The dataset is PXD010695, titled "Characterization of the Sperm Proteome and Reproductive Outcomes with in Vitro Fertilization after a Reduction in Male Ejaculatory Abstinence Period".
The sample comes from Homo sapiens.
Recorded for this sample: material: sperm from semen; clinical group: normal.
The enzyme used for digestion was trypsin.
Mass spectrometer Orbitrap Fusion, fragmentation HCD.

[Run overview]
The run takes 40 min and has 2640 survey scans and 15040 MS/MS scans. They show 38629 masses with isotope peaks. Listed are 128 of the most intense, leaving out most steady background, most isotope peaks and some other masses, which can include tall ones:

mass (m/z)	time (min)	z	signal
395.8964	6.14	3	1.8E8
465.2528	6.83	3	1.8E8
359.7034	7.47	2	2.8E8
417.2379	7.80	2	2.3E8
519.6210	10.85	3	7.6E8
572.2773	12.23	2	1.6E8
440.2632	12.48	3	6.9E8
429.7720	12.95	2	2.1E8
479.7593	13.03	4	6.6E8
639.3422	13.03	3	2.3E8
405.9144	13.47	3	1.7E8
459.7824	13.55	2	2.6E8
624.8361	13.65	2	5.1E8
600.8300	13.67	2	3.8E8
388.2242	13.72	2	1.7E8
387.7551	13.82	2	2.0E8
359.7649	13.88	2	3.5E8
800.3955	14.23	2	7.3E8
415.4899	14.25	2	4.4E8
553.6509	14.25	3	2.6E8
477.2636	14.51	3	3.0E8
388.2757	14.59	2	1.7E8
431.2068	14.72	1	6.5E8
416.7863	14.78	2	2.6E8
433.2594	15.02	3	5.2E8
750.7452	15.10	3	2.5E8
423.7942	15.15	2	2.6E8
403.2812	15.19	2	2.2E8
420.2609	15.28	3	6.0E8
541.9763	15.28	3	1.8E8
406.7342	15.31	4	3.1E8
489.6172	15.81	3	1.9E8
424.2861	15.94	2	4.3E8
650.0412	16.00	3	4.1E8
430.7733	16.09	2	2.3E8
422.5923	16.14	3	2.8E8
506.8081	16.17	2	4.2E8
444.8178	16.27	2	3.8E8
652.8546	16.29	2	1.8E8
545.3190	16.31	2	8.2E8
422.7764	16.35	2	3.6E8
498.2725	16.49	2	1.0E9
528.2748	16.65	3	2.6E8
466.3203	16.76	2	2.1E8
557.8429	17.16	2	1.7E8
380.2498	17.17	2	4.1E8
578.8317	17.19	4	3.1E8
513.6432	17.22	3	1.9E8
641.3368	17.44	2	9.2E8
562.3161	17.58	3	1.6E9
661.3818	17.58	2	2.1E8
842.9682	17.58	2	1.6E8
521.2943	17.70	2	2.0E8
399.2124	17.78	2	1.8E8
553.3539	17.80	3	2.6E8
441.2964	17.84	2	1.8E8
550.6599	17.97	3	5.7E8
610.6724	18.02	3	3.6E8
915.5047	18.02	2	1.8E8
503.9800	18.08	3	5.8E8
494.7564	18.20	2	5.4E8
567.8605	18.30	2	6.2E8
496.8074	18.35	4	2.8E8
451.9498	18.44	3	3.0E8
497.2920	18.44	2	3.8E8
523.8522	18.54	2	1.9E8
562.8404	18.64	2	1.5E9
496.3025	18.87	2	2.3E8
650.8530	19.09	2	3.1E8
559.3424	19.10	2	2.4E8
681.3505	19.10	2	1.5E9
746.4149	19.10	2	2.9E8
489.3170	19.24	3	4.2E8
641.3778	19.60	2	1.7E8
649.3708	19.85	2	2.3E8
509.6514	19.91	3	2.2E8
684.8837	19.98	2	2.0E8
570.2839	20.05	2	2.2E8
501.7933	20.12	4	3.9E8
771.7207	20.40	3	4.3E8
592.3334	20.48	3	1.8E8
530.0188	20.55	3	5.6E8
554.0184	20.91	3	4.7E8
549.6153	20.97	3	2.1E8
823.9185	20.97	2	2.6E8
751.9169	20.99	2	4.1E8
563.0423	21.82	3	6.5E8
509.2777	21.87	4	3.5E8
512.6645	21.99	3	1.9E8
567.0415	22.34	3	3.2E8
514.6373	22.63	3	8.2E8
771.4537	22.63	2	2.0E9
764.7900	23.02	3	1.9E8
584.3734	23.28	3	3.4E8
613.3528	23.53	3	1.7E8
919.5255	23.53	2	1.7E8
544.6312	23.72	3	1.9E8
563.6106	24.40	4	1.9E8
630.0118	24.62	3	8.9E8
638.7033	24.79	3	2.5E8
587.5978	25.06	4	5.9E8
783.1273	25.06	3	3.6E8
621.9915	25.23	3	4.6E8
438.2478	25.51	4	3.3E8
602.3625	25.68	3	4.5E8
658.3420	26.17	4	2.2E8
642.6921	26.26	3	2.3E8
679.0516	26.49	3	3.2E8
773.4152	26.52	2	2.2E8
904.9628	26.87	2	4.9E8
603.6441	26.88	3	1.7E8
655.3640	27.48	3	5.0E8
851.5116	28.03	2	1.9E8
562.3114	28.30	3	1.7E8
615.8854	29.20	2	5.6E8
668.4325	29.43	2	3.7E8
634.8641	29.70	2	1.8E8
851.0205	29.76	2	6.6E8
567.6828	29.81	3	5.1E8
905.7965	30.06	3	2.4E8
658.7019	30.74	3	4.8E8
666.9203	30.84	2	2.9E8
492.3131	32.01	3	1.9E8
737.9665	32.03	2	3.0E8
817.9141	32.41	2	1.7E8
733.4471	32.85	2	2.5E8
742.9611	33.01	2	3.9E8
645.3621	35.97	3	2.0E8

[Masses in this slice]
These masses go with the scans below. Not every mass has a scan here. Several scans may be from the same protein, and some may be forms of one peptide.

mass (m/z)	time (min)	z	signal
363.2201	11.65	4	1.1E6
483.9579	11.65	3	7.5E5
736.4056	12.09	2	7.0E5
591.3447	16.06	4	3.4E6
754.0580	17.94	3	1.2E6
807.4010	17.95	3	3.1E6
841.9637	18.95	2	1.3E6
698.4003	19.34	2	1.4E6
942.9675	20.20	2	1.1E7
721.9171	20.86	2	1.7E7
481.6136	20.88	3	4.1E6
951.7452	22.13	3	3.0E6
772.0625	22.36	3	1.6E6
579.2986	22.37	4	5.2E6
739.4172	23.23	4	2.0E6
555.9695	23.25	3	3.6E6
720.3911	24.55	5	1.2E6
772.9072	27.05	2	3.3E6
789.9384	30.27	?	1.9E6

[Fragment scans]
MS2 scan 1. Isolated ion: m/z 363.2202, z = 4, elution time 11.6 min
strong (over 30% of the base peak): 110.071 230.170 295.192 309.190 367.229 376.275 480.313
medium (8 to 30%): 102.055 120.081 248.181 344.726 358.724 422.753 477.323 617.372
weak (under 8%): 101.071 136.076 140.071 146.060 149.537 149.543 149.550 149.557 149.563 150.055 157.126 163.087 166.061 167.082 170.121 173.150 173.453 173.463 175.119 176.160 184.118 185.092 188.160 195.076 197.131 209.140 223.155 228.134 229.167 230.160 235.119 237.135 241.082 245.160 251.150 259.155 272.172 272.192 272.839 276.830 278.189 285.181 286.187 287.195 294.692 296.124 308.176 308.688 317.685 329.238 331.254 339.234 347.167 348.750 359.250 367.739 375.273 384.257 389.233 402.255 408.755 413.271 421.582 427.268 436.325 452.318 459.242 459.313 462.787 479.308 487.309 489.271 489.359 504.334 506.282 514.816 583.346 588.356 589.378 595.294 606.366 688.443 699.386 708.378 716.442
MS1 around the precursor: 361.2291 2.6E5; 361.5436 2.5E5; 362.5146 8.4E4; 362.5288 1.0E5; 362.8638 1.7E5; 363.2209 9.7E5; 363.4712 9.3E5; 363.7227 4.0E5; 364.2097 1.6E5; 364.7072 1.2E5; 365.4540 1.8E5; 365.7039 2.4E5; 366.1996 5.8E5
Assignments: 376.28 y1+ | 477.32 y2+ | 606.37 y3+ | 367.23 b1+ | 184.12 b1++ | 480.31 b2+ | 617.37 b3+ | 309.19 b3++ | 716.44 b4+ | 358.72 b4++ | 422.75 b5++ | 359.25 y1-NH3+ | 459.31 y2-H2O+ | 230.16 y2-H2O++ | 588.36 y3-H2O+ | 339.23 a1+ | 452.32 a2+ | 589.38 a3+ | 688.44 a4+ | 209.14 internal-HV-CO | 223.16 internal-LH-CO | 228.13 internal-VQ | 237.14 internal-HV | 251.15 internal-LH | 101.07 immonium Q | 102.06 immonium E | 110.07 immonium H | 230.17 whole tag
Top hit: [+229.1629]-HLHVQETK[+229.1629] (high, 99%)

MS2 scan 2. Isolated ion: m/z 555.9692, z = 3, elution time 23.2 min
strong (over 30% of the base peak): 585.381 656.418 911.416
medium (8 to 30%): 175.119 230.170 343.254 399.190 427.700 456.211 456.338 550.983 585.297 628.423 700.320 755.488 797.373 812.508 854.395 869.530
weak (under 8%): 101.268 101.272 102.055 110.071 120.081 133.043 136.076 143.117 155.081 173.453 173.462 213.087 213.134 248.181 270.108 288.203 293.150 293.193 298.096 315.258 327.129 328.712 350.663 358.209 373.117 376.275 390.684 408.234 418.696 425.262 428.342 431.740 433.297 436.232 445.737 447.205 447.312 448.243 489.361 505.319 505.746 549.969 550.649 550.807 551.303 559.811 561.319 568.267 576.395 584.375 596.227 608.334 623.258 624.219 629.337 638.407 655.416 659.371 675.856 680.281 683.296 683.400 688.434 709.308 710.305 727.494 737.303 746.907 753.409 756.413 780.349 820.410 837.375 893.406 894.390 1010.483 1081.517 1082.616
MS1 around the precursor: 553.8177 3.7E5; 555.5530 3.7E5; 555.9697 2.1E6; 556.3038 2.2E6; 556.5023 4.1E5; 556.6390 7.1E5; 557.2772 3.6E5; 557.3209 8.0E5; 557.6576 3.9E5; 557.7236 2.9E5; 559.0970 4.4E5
Assignments: 175.12 y1+ | 288.20 y2+ | 425.26 y3+ | 213.13 y3++ | 585.30 y4+ | 293.15 y4++ | 700.32 y5+ | 350.66 y5++ | 797.37 y6+ | 399.19 y6++ | 854.40 y7+ | 427.70 y7++ | 911.42 y8+ | 456.21 y8++ | 1010.48 y9+ | 505.75 y9++ | 1081.52 y10+ | 343.25 b1+ | 456.34 b2+ | 585.38 b3+ | 656.42 b4+ | 755.49 b5+ | 812.51 b6+ | 869.53 b7+ | 408.23 y3-NH3+ | 568.27 y4-NH3+ | 683.30 y5-NH3+ | 780.35 y6-NH3+ | 837.38 y7-NH3+ | 418.70 y7-H2O++ | 893.41 y8-H2O+ | 894.39 y8-NH3+ | 447.21 y8-H2O++ | 638.41 b4-H2O+ | 315.26 a1+ | 428.34 a2+ | 628.42 a4+ | 727.49 a5+ | 549.97 parent-H2O+++ | 155.08 internal-GP | 213.09 internal-PD | 270.11 internal-GPD | 298.10 internal-C[+57.0215]H | 327.13 internal-GGPD | 373.12 internal-PDC[+57.0215] | 623.26 internal-PDC[+57.0215]HL | 102.06 immonium E | 110.07 immonium H | 133.04 immonium C(cam) | 230.17 whole tag
Top hit: [+229.1629]-LLEAVGGPDC[+57.0215]HLR (high, 99%)

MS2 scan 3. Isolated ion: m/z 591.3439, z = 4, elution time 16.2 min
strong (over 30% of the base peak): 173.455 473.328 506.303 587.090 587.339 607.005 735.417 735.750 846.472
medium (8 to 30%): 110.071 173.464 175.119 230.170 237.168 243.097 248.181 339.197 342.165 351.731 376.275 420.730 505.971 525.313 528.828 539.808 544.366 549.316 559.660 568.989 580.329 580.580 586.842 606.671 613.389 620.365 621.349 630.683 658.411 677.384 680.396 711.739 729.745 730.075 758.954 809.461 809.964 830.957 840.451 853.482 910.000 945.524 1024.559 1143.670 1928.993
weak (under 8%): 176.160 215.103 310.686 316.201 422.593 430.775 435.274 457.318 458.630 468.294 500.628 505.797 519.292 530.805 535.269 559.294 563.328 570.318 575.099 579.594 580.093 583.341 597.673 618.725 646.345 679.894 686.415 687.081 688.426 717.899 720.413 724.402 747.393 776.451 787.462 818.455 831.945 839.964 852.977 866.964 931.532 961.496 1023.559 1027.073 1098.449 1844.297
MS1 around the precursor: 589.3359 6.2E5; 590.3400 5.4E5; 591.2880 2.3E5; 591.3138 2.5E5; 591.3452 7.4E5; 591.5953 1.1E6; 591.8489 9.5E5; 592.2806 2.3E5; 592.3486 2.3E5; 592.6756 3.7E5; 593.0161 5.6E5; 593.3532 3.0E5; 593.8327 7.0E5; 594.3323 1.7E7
Assignments: 376.28 y1+ | 473.33 y2+ | 237.17 y2++ | 544.37 y3+ | 658.41 y4+ | 846.47 y6+ | 961.50 y7+ | 830.96 y11++ | 351.73 b2++ | 758.95 b7++ | 506.30 b7+++ | 787.46 b8++ | 525.31 b8+++ | 852.98 b9++ | 568.99 b9+++ | 910.00 b10++ | 607.01 b10+++ | 630.68 b11+++ | 586.84 parent-H2O++++ | 587.09 parent-NH3++++ | 230.17 whole tag | 587.34 parent-NH3++++ isotope | 853.48 b9++ isotope
Top hit: [+229.1629]-K[+229.1629]DENK[+229.1629]VDGMNAPK[+229.1629] (high, 99%)

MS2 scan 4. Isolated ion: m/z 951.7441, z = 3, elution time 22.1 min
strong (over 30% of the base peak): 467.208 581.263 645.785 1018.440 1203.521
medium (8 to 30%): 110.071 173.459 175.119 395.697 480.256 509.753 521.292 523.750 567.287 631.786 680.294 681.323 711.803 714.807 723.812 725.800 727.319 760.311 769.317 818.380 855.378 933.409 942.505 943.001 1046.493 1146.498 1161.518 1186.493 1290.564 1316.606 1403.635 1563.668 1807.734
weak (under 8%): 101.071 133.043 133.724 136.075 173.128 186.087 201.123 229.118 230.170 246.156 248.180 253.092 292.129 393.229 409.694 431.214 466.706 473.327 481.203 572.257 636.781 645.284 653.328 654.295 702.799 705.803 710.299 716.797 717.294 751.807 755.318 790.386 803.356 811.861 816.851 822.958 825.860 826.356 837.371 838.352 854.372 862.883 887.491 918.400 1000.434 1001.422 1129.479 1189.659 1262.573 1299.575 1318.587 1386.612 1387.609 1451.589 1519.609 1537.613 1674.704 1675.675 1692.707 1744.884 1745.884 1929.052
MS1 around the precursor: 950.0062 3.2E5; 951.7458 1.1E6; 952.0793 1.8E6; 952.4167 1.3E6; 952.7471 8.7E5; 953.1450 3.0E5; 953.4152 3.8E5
Assignments: 175.12 y1+ | 246.16 y2+ | 480.26 y4+ | 567.29 y5+ | 727.32 y6+ | 855.38 y7+ | 1018.44 y8+ | 1146.50 y9+ | 1203.52 y10+ | 1316.61 y11+ | 1403.64 y12+ | 1563.67 y13+ | 1692.71 y14+ | 1807.73 y15+ | 393.23 b1+ | 521.29 b2+ | 681.32 b3+ | 818.38 b4+ | 409.69 b4++ | 933.41 b5+ | 467.21 b5++ | 1046.49 b6+ | 523.75 b6++ | 1161.52 b7+ | 581.26 b7++ | 1290.56 b8+ | 645.79 b8++ | 725.80 b9++ | 1537.61 b10+ | 769.32 b10++ | 825.86 b11++ | 854.37 b12++ | 918.40 b13++ | 710.30 y6-NH3+ | 837.37 y7-H2O+ | 838.35 y7-NH3+ | 1000.43 y8-H2O+ | 1001.42 y8-NH3+ | 1129.48 y9-NH3+ | 1186.49 y10-NH3+ | 1299.58 y11-NH3+ | 1386.61 y12-NH3+ | 1674.70 y14-H2O+ | 1675.68 y14-NH3+ | 572.26 b7-H2O++ | 636.78 b8-H2O++ | 716.80 b9-H2O++ | 717.29 b9-NH3++ | 1519.61 b10-H2O+ | 760.31 b10-H2O++ | 816.85 b11-H2O++ | 653.33 a3+ | 790.39 a4+ | 1262.57 a8+ | 173.13 internal-SL-CO | 186.09 internal-GQ | 201.12 internal-SL | 229.12 internal-DI | 253.09 internal-HD | 292.13 internal-QY | 481.20 internal-HDID | 101.07 immonium Q | 110.07 immonium H | 133.04 immonium C(cam) | 136.08 immonium Y | 230.17 whole tag | 826.36 b11++ isotope | 1387.61 y12-NH3+ isotope
Top hit: [+229.1629]-YQC[+57.0215]HDIDEC[+57.0215]SLGQYQC[+57.0215]SSFAR (high, 99%)

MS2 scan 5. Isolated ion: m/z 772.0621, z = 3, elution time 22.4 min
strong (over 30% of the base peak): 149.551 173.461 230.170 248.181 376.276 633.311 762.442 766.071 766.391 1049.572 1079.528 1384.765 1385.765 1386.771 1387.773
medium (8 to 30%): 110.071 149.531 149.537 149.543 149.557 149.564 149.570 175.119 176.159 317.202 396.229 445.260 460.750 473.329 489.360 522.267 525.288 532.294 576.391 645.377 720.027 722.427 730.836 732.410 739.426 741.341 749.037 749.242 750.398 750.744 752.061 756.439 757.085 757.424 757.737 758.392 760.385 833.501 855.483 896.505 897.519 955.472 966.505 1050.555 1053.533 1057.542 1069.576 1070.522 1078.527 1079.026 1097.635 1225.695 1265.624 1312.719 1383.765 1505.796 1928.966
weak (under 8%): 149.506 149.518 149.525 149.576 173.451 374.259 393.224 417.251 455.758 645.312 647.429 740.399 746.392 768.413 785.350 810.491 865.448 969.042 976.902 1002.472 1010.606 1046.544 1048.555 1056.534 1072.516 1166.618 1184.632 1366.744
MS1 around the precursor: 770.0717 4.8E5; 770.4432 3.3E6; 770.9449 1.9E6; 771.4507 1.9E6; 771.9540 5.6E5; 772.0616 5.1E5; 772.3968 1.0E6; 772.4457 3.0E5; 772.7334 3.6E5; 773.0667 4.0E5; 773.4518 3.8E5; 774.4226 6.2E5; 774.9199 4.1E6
Assignments: 175.12 y1+ | 393.22 y3+ | 522.27 y4+ | 396.23 y6++ | 460.75 y7++ | 633.31 y10++ | 741.34 y12++ | 833.50 b3+ | 417.25 b3++ | 1049.57 b5+ | 525.29 b5++ | 1070.52 b14++ | 766.39 parent-NH3+++ | 230.17 whole tag
Top hit: [+229.1629]-MK[+229.1629]DTDSEEEIREAFR (high, 99%)
Probable co-eluting peptide: [+229.1629]-SQSLSYASLK[+229.1629]/2 at m/z 771.45, with 376.28 y1+ | 445.26 b2+ | 489.36 y2+ | 532.29 b3+ | 576.39 y3+ | 645.38 b4+ | 647.43 y4+ | 732.41 b5+ | 810.49 y5+ | 897.52 y6+ | 966.51 b7+ | 1010.61 y7+ | 1053.53 b8+ | 1097.64 y8+ | 1166.62 b9+ | 1225.70 y9+

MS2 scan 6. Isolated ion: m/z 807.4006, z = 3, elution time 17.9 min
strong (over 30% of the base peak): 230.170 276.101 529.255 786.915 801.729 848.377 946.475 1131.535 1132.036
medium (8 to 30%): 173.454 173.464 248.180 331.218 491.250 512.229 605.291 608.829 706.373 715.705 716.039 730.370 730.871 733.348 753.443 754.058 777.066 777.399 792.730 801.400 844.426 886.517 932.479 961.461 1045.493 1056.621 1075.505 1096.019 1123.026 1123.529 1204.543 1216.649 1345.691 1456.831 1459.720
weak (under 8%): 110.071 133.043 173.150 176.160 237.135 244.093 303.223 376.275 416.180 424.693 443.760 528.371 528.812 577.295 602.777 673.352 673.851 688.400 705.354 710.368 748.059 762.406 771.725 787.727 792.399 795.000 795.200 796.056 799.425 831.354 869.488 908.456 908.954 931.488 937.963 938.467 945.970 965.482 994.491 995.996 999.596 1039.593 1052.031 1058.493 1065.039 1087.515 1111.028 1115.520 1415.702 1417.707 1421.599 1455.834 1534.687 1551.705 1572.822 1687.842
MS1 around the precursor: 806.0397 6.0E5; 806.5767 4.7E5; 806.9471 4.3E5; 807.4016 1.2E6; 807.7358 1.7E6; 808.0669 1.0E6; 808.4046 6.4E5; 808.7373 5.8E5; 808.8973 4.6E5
Assignments: 276.10 y2+ | 529.26 y4+ | 886.52 y5+ | 443.76 y5++ | 999.60 y6+ | 1056.62 y7+ | 528.81 y7++ | 1216.65 y8+ | 608.83 y8++ | 1345.69 y9+ | 673.35 y9++ | 730.37 y10++ | 1572.82 y11+ | 786.92 y11++ | 1687.84 y12+ | 844.43 y12++ | 908.46 y13++ | 965.48 y14++ | 1045.49 y15++ | 331.22 b1+ | 491.25 b2+ | 605.29 b3+ | 733.35 b4+ | 848.38 b5+ | 961.46 b6+ | 1075.51 b7+ | 1204.54 b8+ | 1421.60 b10+ | 1534.69 b11+ | 946.48 b12++ | 512.23 y4-NH3+ | 869.49 y5-NH3+ | 1039.59 y7-NH3+ | 831.35 b5-NH3+ | 937.96 b12-NH3++ | 303.22 a1+ | 577.30 a3+ | 705.35 a4+ | 801.40 parent-H2O+++ | 801.73 parent-NH3+++ | 244.09 internal-QD | 528.37 internal-GLK[+229.1629] | 688.40 internal-C[+57.0215]GLK[+229.1629] | 133.04 immonium C(cam) | 230.17 whole tag | 673.85 y9++ isotope | 730.87 y10++ isotope | 908.95 y13++ isotope | 938.47 b12-NH3++ isotope
Top hit: [+229.1629]-TC[+57.0215]NQDLNEC[+57.0215]GLK[+229.1629]PRPC[+57.0215] (high, 99%)

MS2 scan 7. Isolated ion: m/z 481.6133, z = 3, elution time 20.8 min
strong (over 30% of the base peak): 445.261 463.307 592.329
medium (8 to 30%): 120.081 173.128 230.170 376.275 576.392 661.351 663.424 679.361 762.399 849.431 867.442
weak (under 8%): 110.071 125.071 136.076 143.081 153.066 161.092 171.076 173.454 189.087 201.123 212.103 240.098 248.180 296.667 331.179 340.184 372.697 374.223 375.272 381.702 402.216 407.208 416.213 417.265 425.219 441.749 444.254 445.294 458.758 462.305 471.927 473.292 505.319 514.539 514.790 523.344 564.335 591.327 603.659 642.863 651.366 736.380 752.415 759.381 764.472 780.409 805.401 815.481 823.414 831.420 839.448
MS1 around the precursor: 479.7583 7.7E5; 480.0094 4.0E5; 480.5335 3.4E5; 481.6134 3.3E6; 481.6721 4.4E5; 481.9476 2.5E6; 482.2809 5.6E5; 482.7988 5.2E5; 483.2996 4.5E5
Assignments: 376.28 y1+ | 463.31 y2+ | 576.39 y3+ | 663.42 y4+ | 764.47 y5+ | 374.22 b2+ | 445.26 b3+ | 592.33 b4+ | 679.36 b5+ | 780.41 b6+ | 867.44 b7+ | 445.29 y2-H2O+ | 661.35 b5-H2O+ | 762.40 b6-H2O+ | 849.43 b7-H2O+ | 417.27 a3+ | 564.34 a4+ | 651.37 a5+ | 752.42 a6+ | 839.45 a7+ | 161.09 internal-ST-CO | 171.08 internal-ST-H2O | 173.13 internal-SI-CO | 189.09 internal-ST | 201.12 internal-SI | 120.08 immonium F | 230.17 whole tag
Top hit: [+229.1629]-GSAFSTSISK[+229.1629] (high, 99%)

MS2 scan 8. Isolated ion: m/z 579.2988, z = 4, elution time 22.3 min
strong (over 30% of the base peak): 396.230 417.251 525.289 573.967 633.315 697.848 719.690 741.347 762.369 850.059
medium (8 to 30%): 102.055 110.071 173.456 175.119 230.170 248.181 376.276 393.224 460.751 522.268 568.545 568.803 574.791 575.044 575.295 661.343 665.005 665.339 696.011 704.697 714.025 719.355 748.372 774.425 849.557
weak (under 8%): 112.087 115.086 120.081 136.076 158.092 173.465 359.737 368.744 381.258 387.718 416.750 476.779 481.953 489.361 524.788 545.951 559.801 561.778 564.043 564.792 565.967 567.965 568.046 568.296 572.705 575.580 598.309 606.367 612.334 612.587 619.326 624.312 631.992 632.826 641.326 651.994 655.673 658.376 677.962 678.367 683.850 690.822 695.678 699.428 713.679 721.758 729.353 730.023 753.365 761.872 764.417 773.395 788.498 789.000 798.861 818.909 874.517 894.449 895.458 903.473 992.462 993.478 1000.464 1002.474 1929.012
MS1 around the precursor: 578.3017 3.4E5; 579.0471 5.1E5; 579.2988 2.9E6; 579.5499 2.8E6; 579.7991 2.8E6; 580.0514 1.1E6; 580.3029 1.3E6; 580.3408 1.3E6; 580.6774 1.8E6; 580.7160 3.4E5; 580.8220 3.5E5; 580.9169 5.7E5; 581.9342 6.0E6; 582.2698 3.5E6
The same neutral mass as scan 5, at another charge and at about the same time. Shared peaks include scan 5's b3++, b5++, y1+, y3+, y4+, y6++, y7++ and y12++.
Assignments: 175.12 y1+ | 393.22 y3+ | 522.27 y4+ | 678.37 y5+ | 396.23 y6++ | 460.75 y7++ | 690.82 y11++ | 741.35 y12++ | 798.86 y13++ | 651.99 y14+++ | 359.74 b2++ | 417.25 b3++ | 525.29 b5++ | 568.80 b6++ | 697.85 b8++ | 762.37 b9++ | 818.91 b10++ | 598.31 b11+++ | 641.33 b12+++ | 665.01 b13+++ | 714.03 b14+++ | 158.09 y1-NH3+ | 661.34 y5-NH3+ | 774.43 y6-NH3+ | 387.72 y6-NH3++ | 903.47 y7-NH3+ | 559.80 b6-H2O++ | 753.37 b9-H2O++ | 574.79 parent-H2O++++ | 575.04 parent-NH3++++ | 102.06 immonium E | 112.09 immonium R-NH3 | 120.08 immonium F | 230.17 whole tag | 575.30 parent-NH3++++ isotope | 665.34 b13+++ isotope
Top hit: [+229.1629]-MK[+229.1629]DTDSEEEIREAFR (high, 99%)

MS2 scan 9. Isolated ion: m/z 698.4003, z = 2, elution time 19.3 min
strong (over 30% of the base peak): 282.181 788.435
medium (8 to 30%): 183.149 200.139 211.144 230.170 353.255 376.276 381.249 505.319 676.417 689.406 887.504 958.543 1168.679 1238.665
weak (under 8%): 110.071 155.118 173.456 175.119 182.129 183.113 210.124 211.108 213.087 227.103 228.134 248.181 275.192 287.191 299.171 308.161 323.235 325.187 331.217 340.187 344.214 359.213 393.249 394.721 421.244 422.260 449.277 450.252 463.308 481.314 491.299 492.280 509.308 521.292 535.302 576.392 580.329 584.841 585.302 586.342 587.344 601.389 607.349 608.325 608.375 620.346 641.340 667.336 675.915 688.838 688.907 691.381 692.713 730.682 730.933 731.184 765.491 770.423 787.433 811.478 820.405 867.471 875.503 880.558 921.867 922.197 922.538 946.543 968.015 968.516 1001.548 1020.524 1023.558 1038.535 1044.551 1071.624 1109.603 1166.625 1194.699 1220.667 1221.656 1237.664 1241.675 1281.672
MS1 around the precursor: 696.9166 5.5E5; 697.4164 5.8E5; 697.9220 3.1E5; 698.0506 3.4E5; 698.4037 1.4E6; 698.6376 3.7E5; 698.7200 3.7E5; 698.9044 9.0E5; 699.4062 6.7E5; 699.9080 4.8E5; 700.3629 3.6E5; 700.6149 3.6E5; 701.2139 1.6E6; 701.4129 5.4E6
Assignments: 376.28 y1+ | 463.31 y2+ | 576.39 y3+ | 875.50 y6+ | 946.54 y7+ | 1109.60 y8+ | 287.19 b1+ | 450.25 b2+ | 521.29 b3+ | 608.33 b4+ | 820.41 b6+ | 1020.52 b8+ | 422.26 a2+ | 580.33 a4+ | 230.17 whole tag
Top hit: [+229.1629]-GYASPDLSK[+229.1629] (fairly high, 90%)

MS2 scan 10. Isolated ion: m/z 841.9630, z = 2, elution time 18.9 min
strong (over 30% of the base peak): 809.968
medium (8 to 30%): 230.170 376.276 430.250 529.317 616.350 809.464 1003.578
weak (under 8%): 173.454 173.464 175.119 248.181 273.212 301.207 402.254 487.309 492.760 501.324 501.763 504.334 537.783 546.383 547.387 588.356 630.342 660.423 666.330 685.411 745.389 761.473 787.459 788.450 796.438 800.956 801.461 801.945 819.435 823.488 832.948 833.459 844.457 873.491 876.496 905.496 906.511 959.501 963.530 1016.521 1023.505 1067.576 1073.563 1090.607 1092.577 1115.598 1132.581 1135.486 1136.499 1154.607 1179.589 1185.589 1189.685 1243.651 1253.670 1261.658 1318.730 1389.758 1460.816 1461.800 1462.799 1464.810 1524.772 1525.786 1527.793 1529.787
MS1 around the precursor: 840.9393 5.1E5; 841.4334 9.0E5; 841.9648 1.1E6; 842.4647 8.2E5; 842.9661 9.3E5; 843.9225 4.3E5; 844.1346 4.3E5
Assignments: 376.28 y1+ | 504.33 y2+ | 660.42 y4+ | 823.49 y5+ | 1067.58 y7+ | 1154.61 y8+ | 1253.67 y9+ | 301.21 b1+ | 430.25 b2+ | 529.32 b3+ | 616.35 b4+ | 1023.51 b7+ | 1179.59 b9+ | 487.31 y2-NH3+ | 1003.58 y7-CH4SO+ | 1090.61 y8-CH4SO+ | 1189.69 y9-CH4SO+ | 796.44 b6-CH4SO+ | 959.50 b7-CH4SO+ | 1016.52 b8-CH4SO+ | 1115.60 b9-CH4SO+ | 1243.65 b10-CH4SO+ | 273.21 a1+ | 402.25 a2+ | 501.32 a3+ | 588.36 a4+ | 809.97 parent-CH4SO++ | 230.17 whole tag
Top hit: [+229.1629]-AEVSPM[+15.9949]YGVQK[+229.1629] (high, 99%)

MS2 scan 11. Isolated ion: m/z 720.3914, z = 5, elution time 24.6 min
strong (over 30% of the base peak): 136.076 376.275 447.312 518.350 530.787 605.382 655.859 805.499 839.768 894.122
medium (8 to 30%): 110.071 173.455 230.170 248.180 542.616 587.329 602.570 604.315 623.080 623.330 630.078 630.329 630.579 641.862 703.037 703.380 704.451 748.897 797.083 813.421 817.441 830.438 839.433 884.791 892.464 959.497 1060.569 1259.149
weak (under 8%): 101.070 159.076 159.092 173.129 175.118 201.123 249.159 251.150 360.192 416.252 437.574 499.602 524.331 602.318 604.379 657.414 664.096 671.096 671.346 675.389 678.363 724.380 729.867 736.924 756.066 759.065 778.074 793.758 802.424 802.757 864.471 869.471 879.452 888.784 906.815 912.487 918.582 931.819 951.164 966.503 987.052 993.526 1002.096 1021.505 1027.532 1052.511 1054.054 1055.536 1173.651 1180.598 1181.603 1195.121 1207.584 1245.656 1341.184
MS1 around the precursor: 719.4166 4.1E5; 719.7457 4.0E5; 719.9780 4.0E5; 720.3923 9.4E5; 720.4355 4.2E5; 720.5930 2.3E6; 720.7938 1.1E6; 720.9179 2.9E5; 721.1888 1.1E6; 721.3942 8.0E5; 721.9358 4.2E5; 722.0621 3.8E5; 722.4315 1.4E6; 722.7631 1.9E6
Assignments: 376.28 y1+ | 447.31 y2+ | 518.35 y3+ | 605.38 y4+ | 704.45 y5+ | 805.50 y6+ | 918.58 y7+ | 987.05 y17++ | 416.25 b3++ | 1060.57 b5+ | 530.79 b5++ | 1173.65 b6+ | 587.33 b6++ | 655.86 b7++ | 437.57 b7+++ | 748.90 b8++ | 499.60 b8+++ | 813.42 b9++ | 542.62 b9+++ | 1054.05 b13++ | 703.04 b13+++ | 759.07 b15+++ | 778.07 b16+++ | 1195.12 b17++ | 797.08 b17+++ | 1259.15 b18++ | 839.77 b18+++ | 894.12 b19+++ | 931.82 b20+++ | 1027.53 b23+++ | 159.08 internal-SA | 173.13 internal-TV-CO | 201.12 internal-TV | 251.15 internal-LH | 101.07 immonium Q | 110.07 immonium H | 136.08 immonium Y | 159.09 immonium W | 230.17 whole tag
Top hit: [+229.1629]-EK[+229.1629]DNDLHWEPIRDPAGGQYLTVSAAK[+229.1629] (high, 99%)

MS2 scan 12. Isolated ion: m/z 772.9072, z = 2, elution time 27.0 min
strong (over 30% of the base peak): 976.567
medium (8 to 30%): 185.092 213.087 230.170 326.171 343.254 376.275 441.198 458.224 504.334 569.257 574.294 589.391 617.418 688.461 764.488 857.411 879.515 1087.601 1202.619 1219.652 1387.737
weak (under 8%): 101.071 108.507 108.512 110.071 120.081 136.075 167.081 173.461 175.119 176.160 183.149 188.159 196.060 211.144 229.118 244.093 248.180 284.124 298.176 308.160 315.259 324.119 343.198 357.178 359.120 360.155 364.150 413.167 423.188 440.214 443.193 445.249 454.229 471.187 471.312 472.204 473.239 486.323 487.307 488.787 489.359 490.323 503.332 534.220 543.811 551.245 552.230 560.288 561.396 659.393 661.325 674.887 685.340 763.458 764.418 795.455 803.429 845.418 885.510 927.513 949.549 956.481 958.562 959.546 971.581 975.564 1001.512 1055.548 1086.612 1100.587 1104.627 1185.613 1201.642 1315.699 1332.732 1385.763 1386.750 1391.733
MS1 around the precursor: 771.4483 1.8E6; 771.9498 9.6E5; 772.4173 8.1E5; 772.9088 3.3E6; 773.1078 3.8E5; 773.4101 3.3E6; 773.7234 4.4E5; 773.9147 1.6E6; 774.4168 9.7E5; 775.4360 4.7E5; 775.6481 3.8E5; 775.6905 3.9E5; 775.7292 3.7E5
Assignments: 376.28 y1+ | 504.33 y2+ | 617.42 y3+ | 764.49 y4+ | 879.52 y5+ | 976.57 y6+ | 488.79 y6++ | 1104.63 y7+ | 1219.65 y8+ | 1332.73 y9+ | 213.09 b2+ | 326.17 b3+ | 441.20 b4+ | 569.26 b5+ | 486.32 y2-H2O+ | 487.31 y2-NH3+ | 958.56 y6-H2O+ | 959.55 y6-NH3+ | 1086.61 y7-H2O+ | 1087.60 y7-NH3+ | 543.81 y7-H2O++ | 1201.64 y8-H2O+ | 1202.62 y8-NH3+ | 1315.70 y9-NH3+ | 308.16 b3-H2O+ | 423.19 b4-H2O+ | 551.25 b5-H2O+ | 552.23 b5-NH3+ | 185.09 a2+ | 298.18 a3+ | 183.15 internal-PL-CO | 211.14 internal-PL | 229.12 internal-LD | 244.09 internal-DQ | 357.18 internal-LDQ | 360.16 internal-PDF | 454.23 internal-PLDQ | 473.24 internal-PDFL | 101.07 immonium Q | 120.08 immonium F | 230.17 whole tag
Top hit: DPLDQPDFLQK[+229.1629] (fairly high, 90%)

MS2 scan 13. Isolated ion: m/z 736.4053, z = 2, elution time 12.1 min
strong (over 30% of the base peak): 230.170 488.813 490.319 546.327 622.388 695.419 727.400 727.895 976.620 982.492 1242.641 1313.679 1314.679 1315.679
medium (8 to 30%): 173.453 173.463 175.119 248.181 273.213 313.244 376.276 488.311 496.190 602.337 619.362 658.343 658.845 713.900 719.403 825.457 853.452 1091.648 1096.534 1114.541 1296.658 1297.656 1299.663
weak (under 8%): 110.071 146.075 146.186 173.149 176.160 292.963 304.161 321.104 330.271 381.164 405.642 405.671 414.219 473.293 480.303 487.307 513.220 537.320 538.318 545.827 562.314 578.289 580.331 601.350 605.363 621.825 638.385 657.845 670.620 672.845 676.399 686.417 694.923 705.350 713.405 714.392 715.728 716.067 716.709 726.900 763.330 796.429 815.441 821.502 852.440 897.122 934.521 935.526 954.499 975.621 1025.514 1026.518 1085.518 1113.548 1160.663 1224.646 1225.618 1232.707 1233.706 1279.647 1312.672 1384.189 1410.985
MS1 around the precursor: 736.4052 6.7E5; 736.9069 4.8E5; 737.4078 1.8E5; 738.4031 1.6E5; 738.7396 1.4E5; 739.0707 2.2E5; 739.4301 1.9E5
Assignments: nothing assigned
Top hit: not identified

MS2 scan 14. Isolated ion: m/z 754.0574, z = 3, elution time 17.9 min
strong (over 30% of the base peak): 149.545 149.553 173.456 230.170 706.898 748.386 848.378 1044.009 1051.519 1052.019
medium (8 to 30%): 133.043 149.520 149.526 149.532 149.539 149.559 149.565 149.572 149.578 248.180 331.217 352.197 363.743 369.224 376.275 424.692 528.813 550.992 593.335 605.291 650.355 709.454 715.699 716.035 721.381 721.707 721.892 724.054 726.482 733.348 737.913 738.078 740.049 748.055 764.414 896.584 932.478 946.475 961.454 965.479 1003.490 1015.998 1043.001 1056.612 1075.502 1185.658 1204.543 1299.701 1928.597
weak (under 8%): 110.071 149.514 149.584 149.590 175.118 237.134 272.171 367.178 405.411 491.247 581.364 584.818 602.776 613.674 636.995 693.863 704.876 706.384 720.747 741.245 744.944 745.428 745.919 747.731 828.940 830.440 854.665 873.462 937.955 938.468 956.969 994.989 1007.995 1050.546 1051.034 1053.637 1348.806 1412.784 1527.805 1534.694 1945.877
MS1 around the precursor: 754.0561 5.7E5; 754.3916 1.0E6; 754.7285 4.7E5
Against scan 6, this peptide measures about 160.03 Da lighter. The two peak together, so the shorter may have broken off the longer in the ion source. The peaks in common include scan 6's b3+, b4+, b5+, b6+, b7+, b8+, b11+ and b12++. Moved by the same mass, divided by the ion's charge: scan 6's y4+ to 369.22 (y3+ here), y5+ to 726.48 (y4+ here), y5++ to 363.74 (y4++ here), y7+ to 896.58 (y6+ here), y8+ to 1056.61 (y7+ here).
Assignments: 272.17 y2+ | 369.22 y3+ | 726.48 y4+ | 363.74 y4++ | 896.58 y6+ | 1056.61 y7+ | 528.81 y7++ | 1185.66 y8+ | 593.34 y8++ | 1299.70 y9+ | 650.36 y9++ | 1412.78 y10+ | 706.90 y10++ | 1527.81 y11+ | 764.41 y11++ | 965.48 y14++ | 331.22 b1+ | 491.25 b2+ | 605.29 b3+ | 733.35 b4+ | 848.38 b5+ | 961.45 b6+ | 1075.50 b7+ | 1204.54 b8+ | 1534.69 b11+ | 946.48 b12++ | 994.99 b13++ | 352.20 y3-NH3+ | 709.45 y4-NH3+ | 584.82 y8-NH3++ | 956.97 y14-NH3++ | 937.96 b12-NH3++ | 748.06 parent-H2O+++ | 748.39 parent-NH3+++ | 133.04 immonium C(cam) | 230.17 whole tag
Top hit: [+229.1629]-TC[+57.0215]NQDLNEC[+57.0215]GLK[+229.1629]PRP (high, 99%)

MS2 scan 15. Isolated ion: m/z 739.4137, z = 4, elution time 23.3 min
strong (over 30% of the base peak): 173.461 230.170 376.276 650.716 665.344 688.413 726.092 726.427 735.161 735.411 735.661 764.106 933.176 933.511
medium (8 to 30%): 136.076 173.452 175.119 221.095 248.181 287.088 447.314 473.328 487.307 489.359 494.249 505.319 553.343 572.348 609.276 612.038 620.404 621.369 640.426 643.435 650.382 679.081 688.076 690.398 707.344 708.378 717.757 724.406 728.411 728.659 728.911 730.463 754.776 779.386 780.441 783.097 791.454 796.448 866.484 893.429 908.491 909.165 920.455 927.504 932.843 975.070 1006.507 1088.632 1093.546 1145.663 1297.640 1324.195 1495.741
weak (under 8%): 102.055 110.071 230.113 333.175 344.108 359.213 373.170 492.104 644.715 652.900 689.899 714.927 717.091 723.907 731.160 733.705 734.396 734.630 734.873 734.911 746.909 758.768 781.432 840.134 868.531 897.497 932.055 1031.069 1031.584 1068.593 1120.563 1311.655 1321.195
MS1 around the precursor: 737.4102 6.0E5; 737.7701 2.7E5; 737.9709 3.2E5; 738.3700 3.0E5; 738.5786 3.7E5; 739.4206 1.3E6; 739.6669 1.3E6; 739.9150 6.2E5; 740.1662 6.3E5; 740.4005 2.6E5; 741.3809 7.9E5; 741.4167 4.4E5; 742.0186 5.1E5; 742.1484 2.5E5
Assignments: 175.12 y1+ | 665.34 y5+ | 333.18 y5++ | 779.39 y6+ | 893.43 y7+ | 1006.51 y8+ | 1093.55 y9+ | 1297.64 y11+ | 1495.74 y13+ | 780.44 y16+++ | 359.21 b1+ | 487.31 b5++ | 730.46 b7++ | 553.34 b9+++ | 572.35 b10+++ | 621.37 b11+++ | 975.07 b12++ | 650.38 b12+++ | 688.08 b13+++ | 1088.63 b14++ | 726.09 b14+++ | 1145.66 b15++ | 764.11 b15+++ | 840.13 b17+++ | 734.91 parent-H2O++++ | 735.16 parent-NH3++++ | 102.06 immonium E | 136.08 immonium Y | 230.17 whole tag | 650.72 b12+++ isotope | 688.41 b13+++ isotope | 726.43 b14+++ isotope | 735.41 parent-NH3++++ isotope | 735.66 parent-NH3++++ 2nd isotope
Top hit: [+229.1629]-ETVGK[+229.1629]K[+229.1629]EPTGFSLNNPMYVR (high, 99%)

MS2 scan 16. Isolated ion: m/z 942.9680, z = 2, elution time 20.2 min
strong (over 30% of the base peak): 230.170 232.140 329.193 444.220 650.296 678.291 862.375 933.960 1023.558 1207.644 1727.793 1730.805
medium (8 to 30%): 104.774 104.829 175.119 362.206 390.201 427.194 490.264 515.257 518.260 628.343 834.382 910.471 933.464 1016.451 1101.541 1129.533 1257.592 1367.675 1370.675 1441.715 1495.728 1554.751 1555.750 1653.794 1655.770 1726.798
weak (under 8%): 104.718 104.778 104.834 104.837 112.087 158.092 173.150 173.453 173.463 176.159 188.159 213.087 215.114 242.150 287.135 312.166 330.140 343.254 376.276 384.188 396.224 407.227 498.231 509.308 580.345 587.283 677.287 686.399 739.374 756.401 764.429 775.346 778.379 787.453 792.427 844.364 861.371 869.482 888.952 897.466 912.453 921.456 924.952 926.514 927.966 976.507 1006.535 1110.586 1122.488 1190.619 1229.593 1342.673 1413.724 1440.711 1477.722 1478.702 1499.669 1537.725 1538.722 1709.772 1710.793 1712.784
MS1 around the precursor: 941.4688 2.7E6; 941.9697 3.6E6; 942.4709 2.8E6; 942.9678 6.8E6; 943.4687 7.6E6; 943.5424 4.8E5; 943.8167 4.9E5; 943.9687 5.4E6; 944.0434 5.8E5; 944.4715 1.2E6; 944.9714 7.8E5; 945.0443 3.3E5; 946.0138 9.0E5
Assignments: 175.12 y1+ | 232.14 y2+ | 444.22 y4+ | 515.26 y5+ | 628.34 y6+ | 756.40 y7+ | 869.48 y8+ | 926.51 y9+ | 1023.56 y10+ | 1110.59 y11+ | 1207.64 y12+ | 1367.68 y13+ | 1495.73 y14+ | 390.20 b1+ | 518.26 b2+ | 678.29 b3+ | 775.35 b4+ | 862.38 b5+ | 1016.45 b7+ | 1129.53 b8+ | 1257.59 b9+ | 1370.68 b10+ | 1441.72 b11+ | 1653.79 b13+ | 158.09 y1-NH3+ | 215.11 y2-NH3+ | 330.14 y3-NH3+ | 427.19 y4-NH3+ | 498.23 y5-NH3+ | 739.37 y7-NH3+ | 1006.54 y10-NH3+ | 1190.62 y12-NH3+ | 1477.72 y14-H2O+ | 1478.70 y14-NH3+ | 844.36 b5-H2O+ | 362.21 a1+ | 490.26 a2+ | 650.30 a3+ | 834.38 a5+ | 1101.54 a8+ | 1229.59 a9+ | 1342.67 a10+ | 1413.72 a11+ | 933.96 parent-H2O++ | 213.09 internal-PD | 242.15 internal-LQ | 396.22 internal-PGLQ | 509.31 internal-PGLQL | 580.35 internal-PGLQLA | 112.09 immonium R-NH3 | 230.17 whole tag
Top hit: [+229.1629]-C[+57.0215]QC[+57.0215]PSPGLQLAPDGR (high, 99%)

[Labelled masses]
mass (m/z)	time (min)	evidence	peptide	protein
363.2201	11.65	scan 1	[+229.1629]-HLHVQETK[+229.1629]	RAF1
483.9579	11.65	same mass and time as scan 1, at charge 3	[+229.1629]-HLHVQETK[+229.1629]	RAF1
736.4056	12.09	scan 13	unlabelled	-
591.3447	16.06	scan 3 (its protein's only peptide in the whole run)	[+229.1629]-K[+229.1629]DENK[+229.1629]VDGMNAPK[+229.1629]	EIF4B (rests on one peptide)
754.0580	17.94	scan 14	[+229.1629]-TC[+57.0215]NQDLNEC[+57.0215]GLK[+229.1629]PRP	NPNT
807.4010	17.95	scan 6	[+229.1629]-TC[+57.0215]NQDLNEC[+57.0215]GLK[+229.1629]PRPC[+57.0215]	NPNT
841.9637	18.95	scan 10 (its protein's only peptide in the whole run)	[+229.1629]-AEVSPM[+15.9949]YGVQK[+229.1629]	GHITM (rests on one peptide)
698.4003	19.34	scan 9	[+229.1629]-GYASPDLSK[+229.1629]	RAF1
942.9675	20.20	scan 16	[+229.1629]-C[+57.0215]QC[+57.0215]PSPGLQLAPDGR	NPNT
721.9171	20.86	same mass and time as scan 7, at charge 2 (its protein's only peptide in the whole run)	[+229.1629]-GSAFSTSISK[+229.1629]	FARSA (rests on one peptide)
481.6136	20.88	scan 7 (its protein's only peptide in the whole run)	[+229.1629]-GSAFSTSISK[+229.1629]	FARSA (rests on one peptide)
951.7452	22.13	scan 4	[+229.1629]-YQC[+57.0215]HDIDEC[+57.0215]SLGQYQC[+57.0215]SSFAR	NPNT
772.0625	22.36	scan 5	[+229.1629]-MK[+229.1629]DTDSEEEIREAFR	CALM1
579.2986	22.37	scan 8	[+229.1629]-MK[+229.1629]DTDSEEEIREAFR	CALM1
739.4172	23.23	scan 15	[+229.1629]-ETVGK[+229.1629]K[+229.1629]EPTGFSLNNPMYVR	SAXO4
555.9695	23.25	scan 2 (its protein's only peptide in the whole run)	[+229.1629]-LLEAVGGPDC[+57.0215]HLR	SCFD2 (rests on one peptide)
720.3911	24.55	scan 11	[+229.1629]-EK[+229.1629]DNDLHWEPIRDPAGGQYLTVSAAK[+229.1629]	NPNT
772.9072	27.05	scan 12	DPLDQPDFLQK[+229.1629]	SAXO4
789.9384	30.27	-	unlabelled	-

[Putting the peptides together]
- Scans 1 and 9: 2 peptides of RAF proto-oncogene serine/threonine-protein kinase (RAF1, P04049). These scans cover residues 432-439 and 564-572 of its 648 residues.
- Scans 4, 6, 11, 14 and 16: 5 peptides of Nephronectin (NPNT, Q6UXI9). These scans cover residues 85-100, 151-165, 210-230 and 434-459 of its 565 residues.
- Scans 12 and 15: 2 peptides of Stabilizer of axonemal microtubules 4 (SAXO4, Q7Z5V6). These scans cover residues 186-196 and 311-330 of its 425 residues.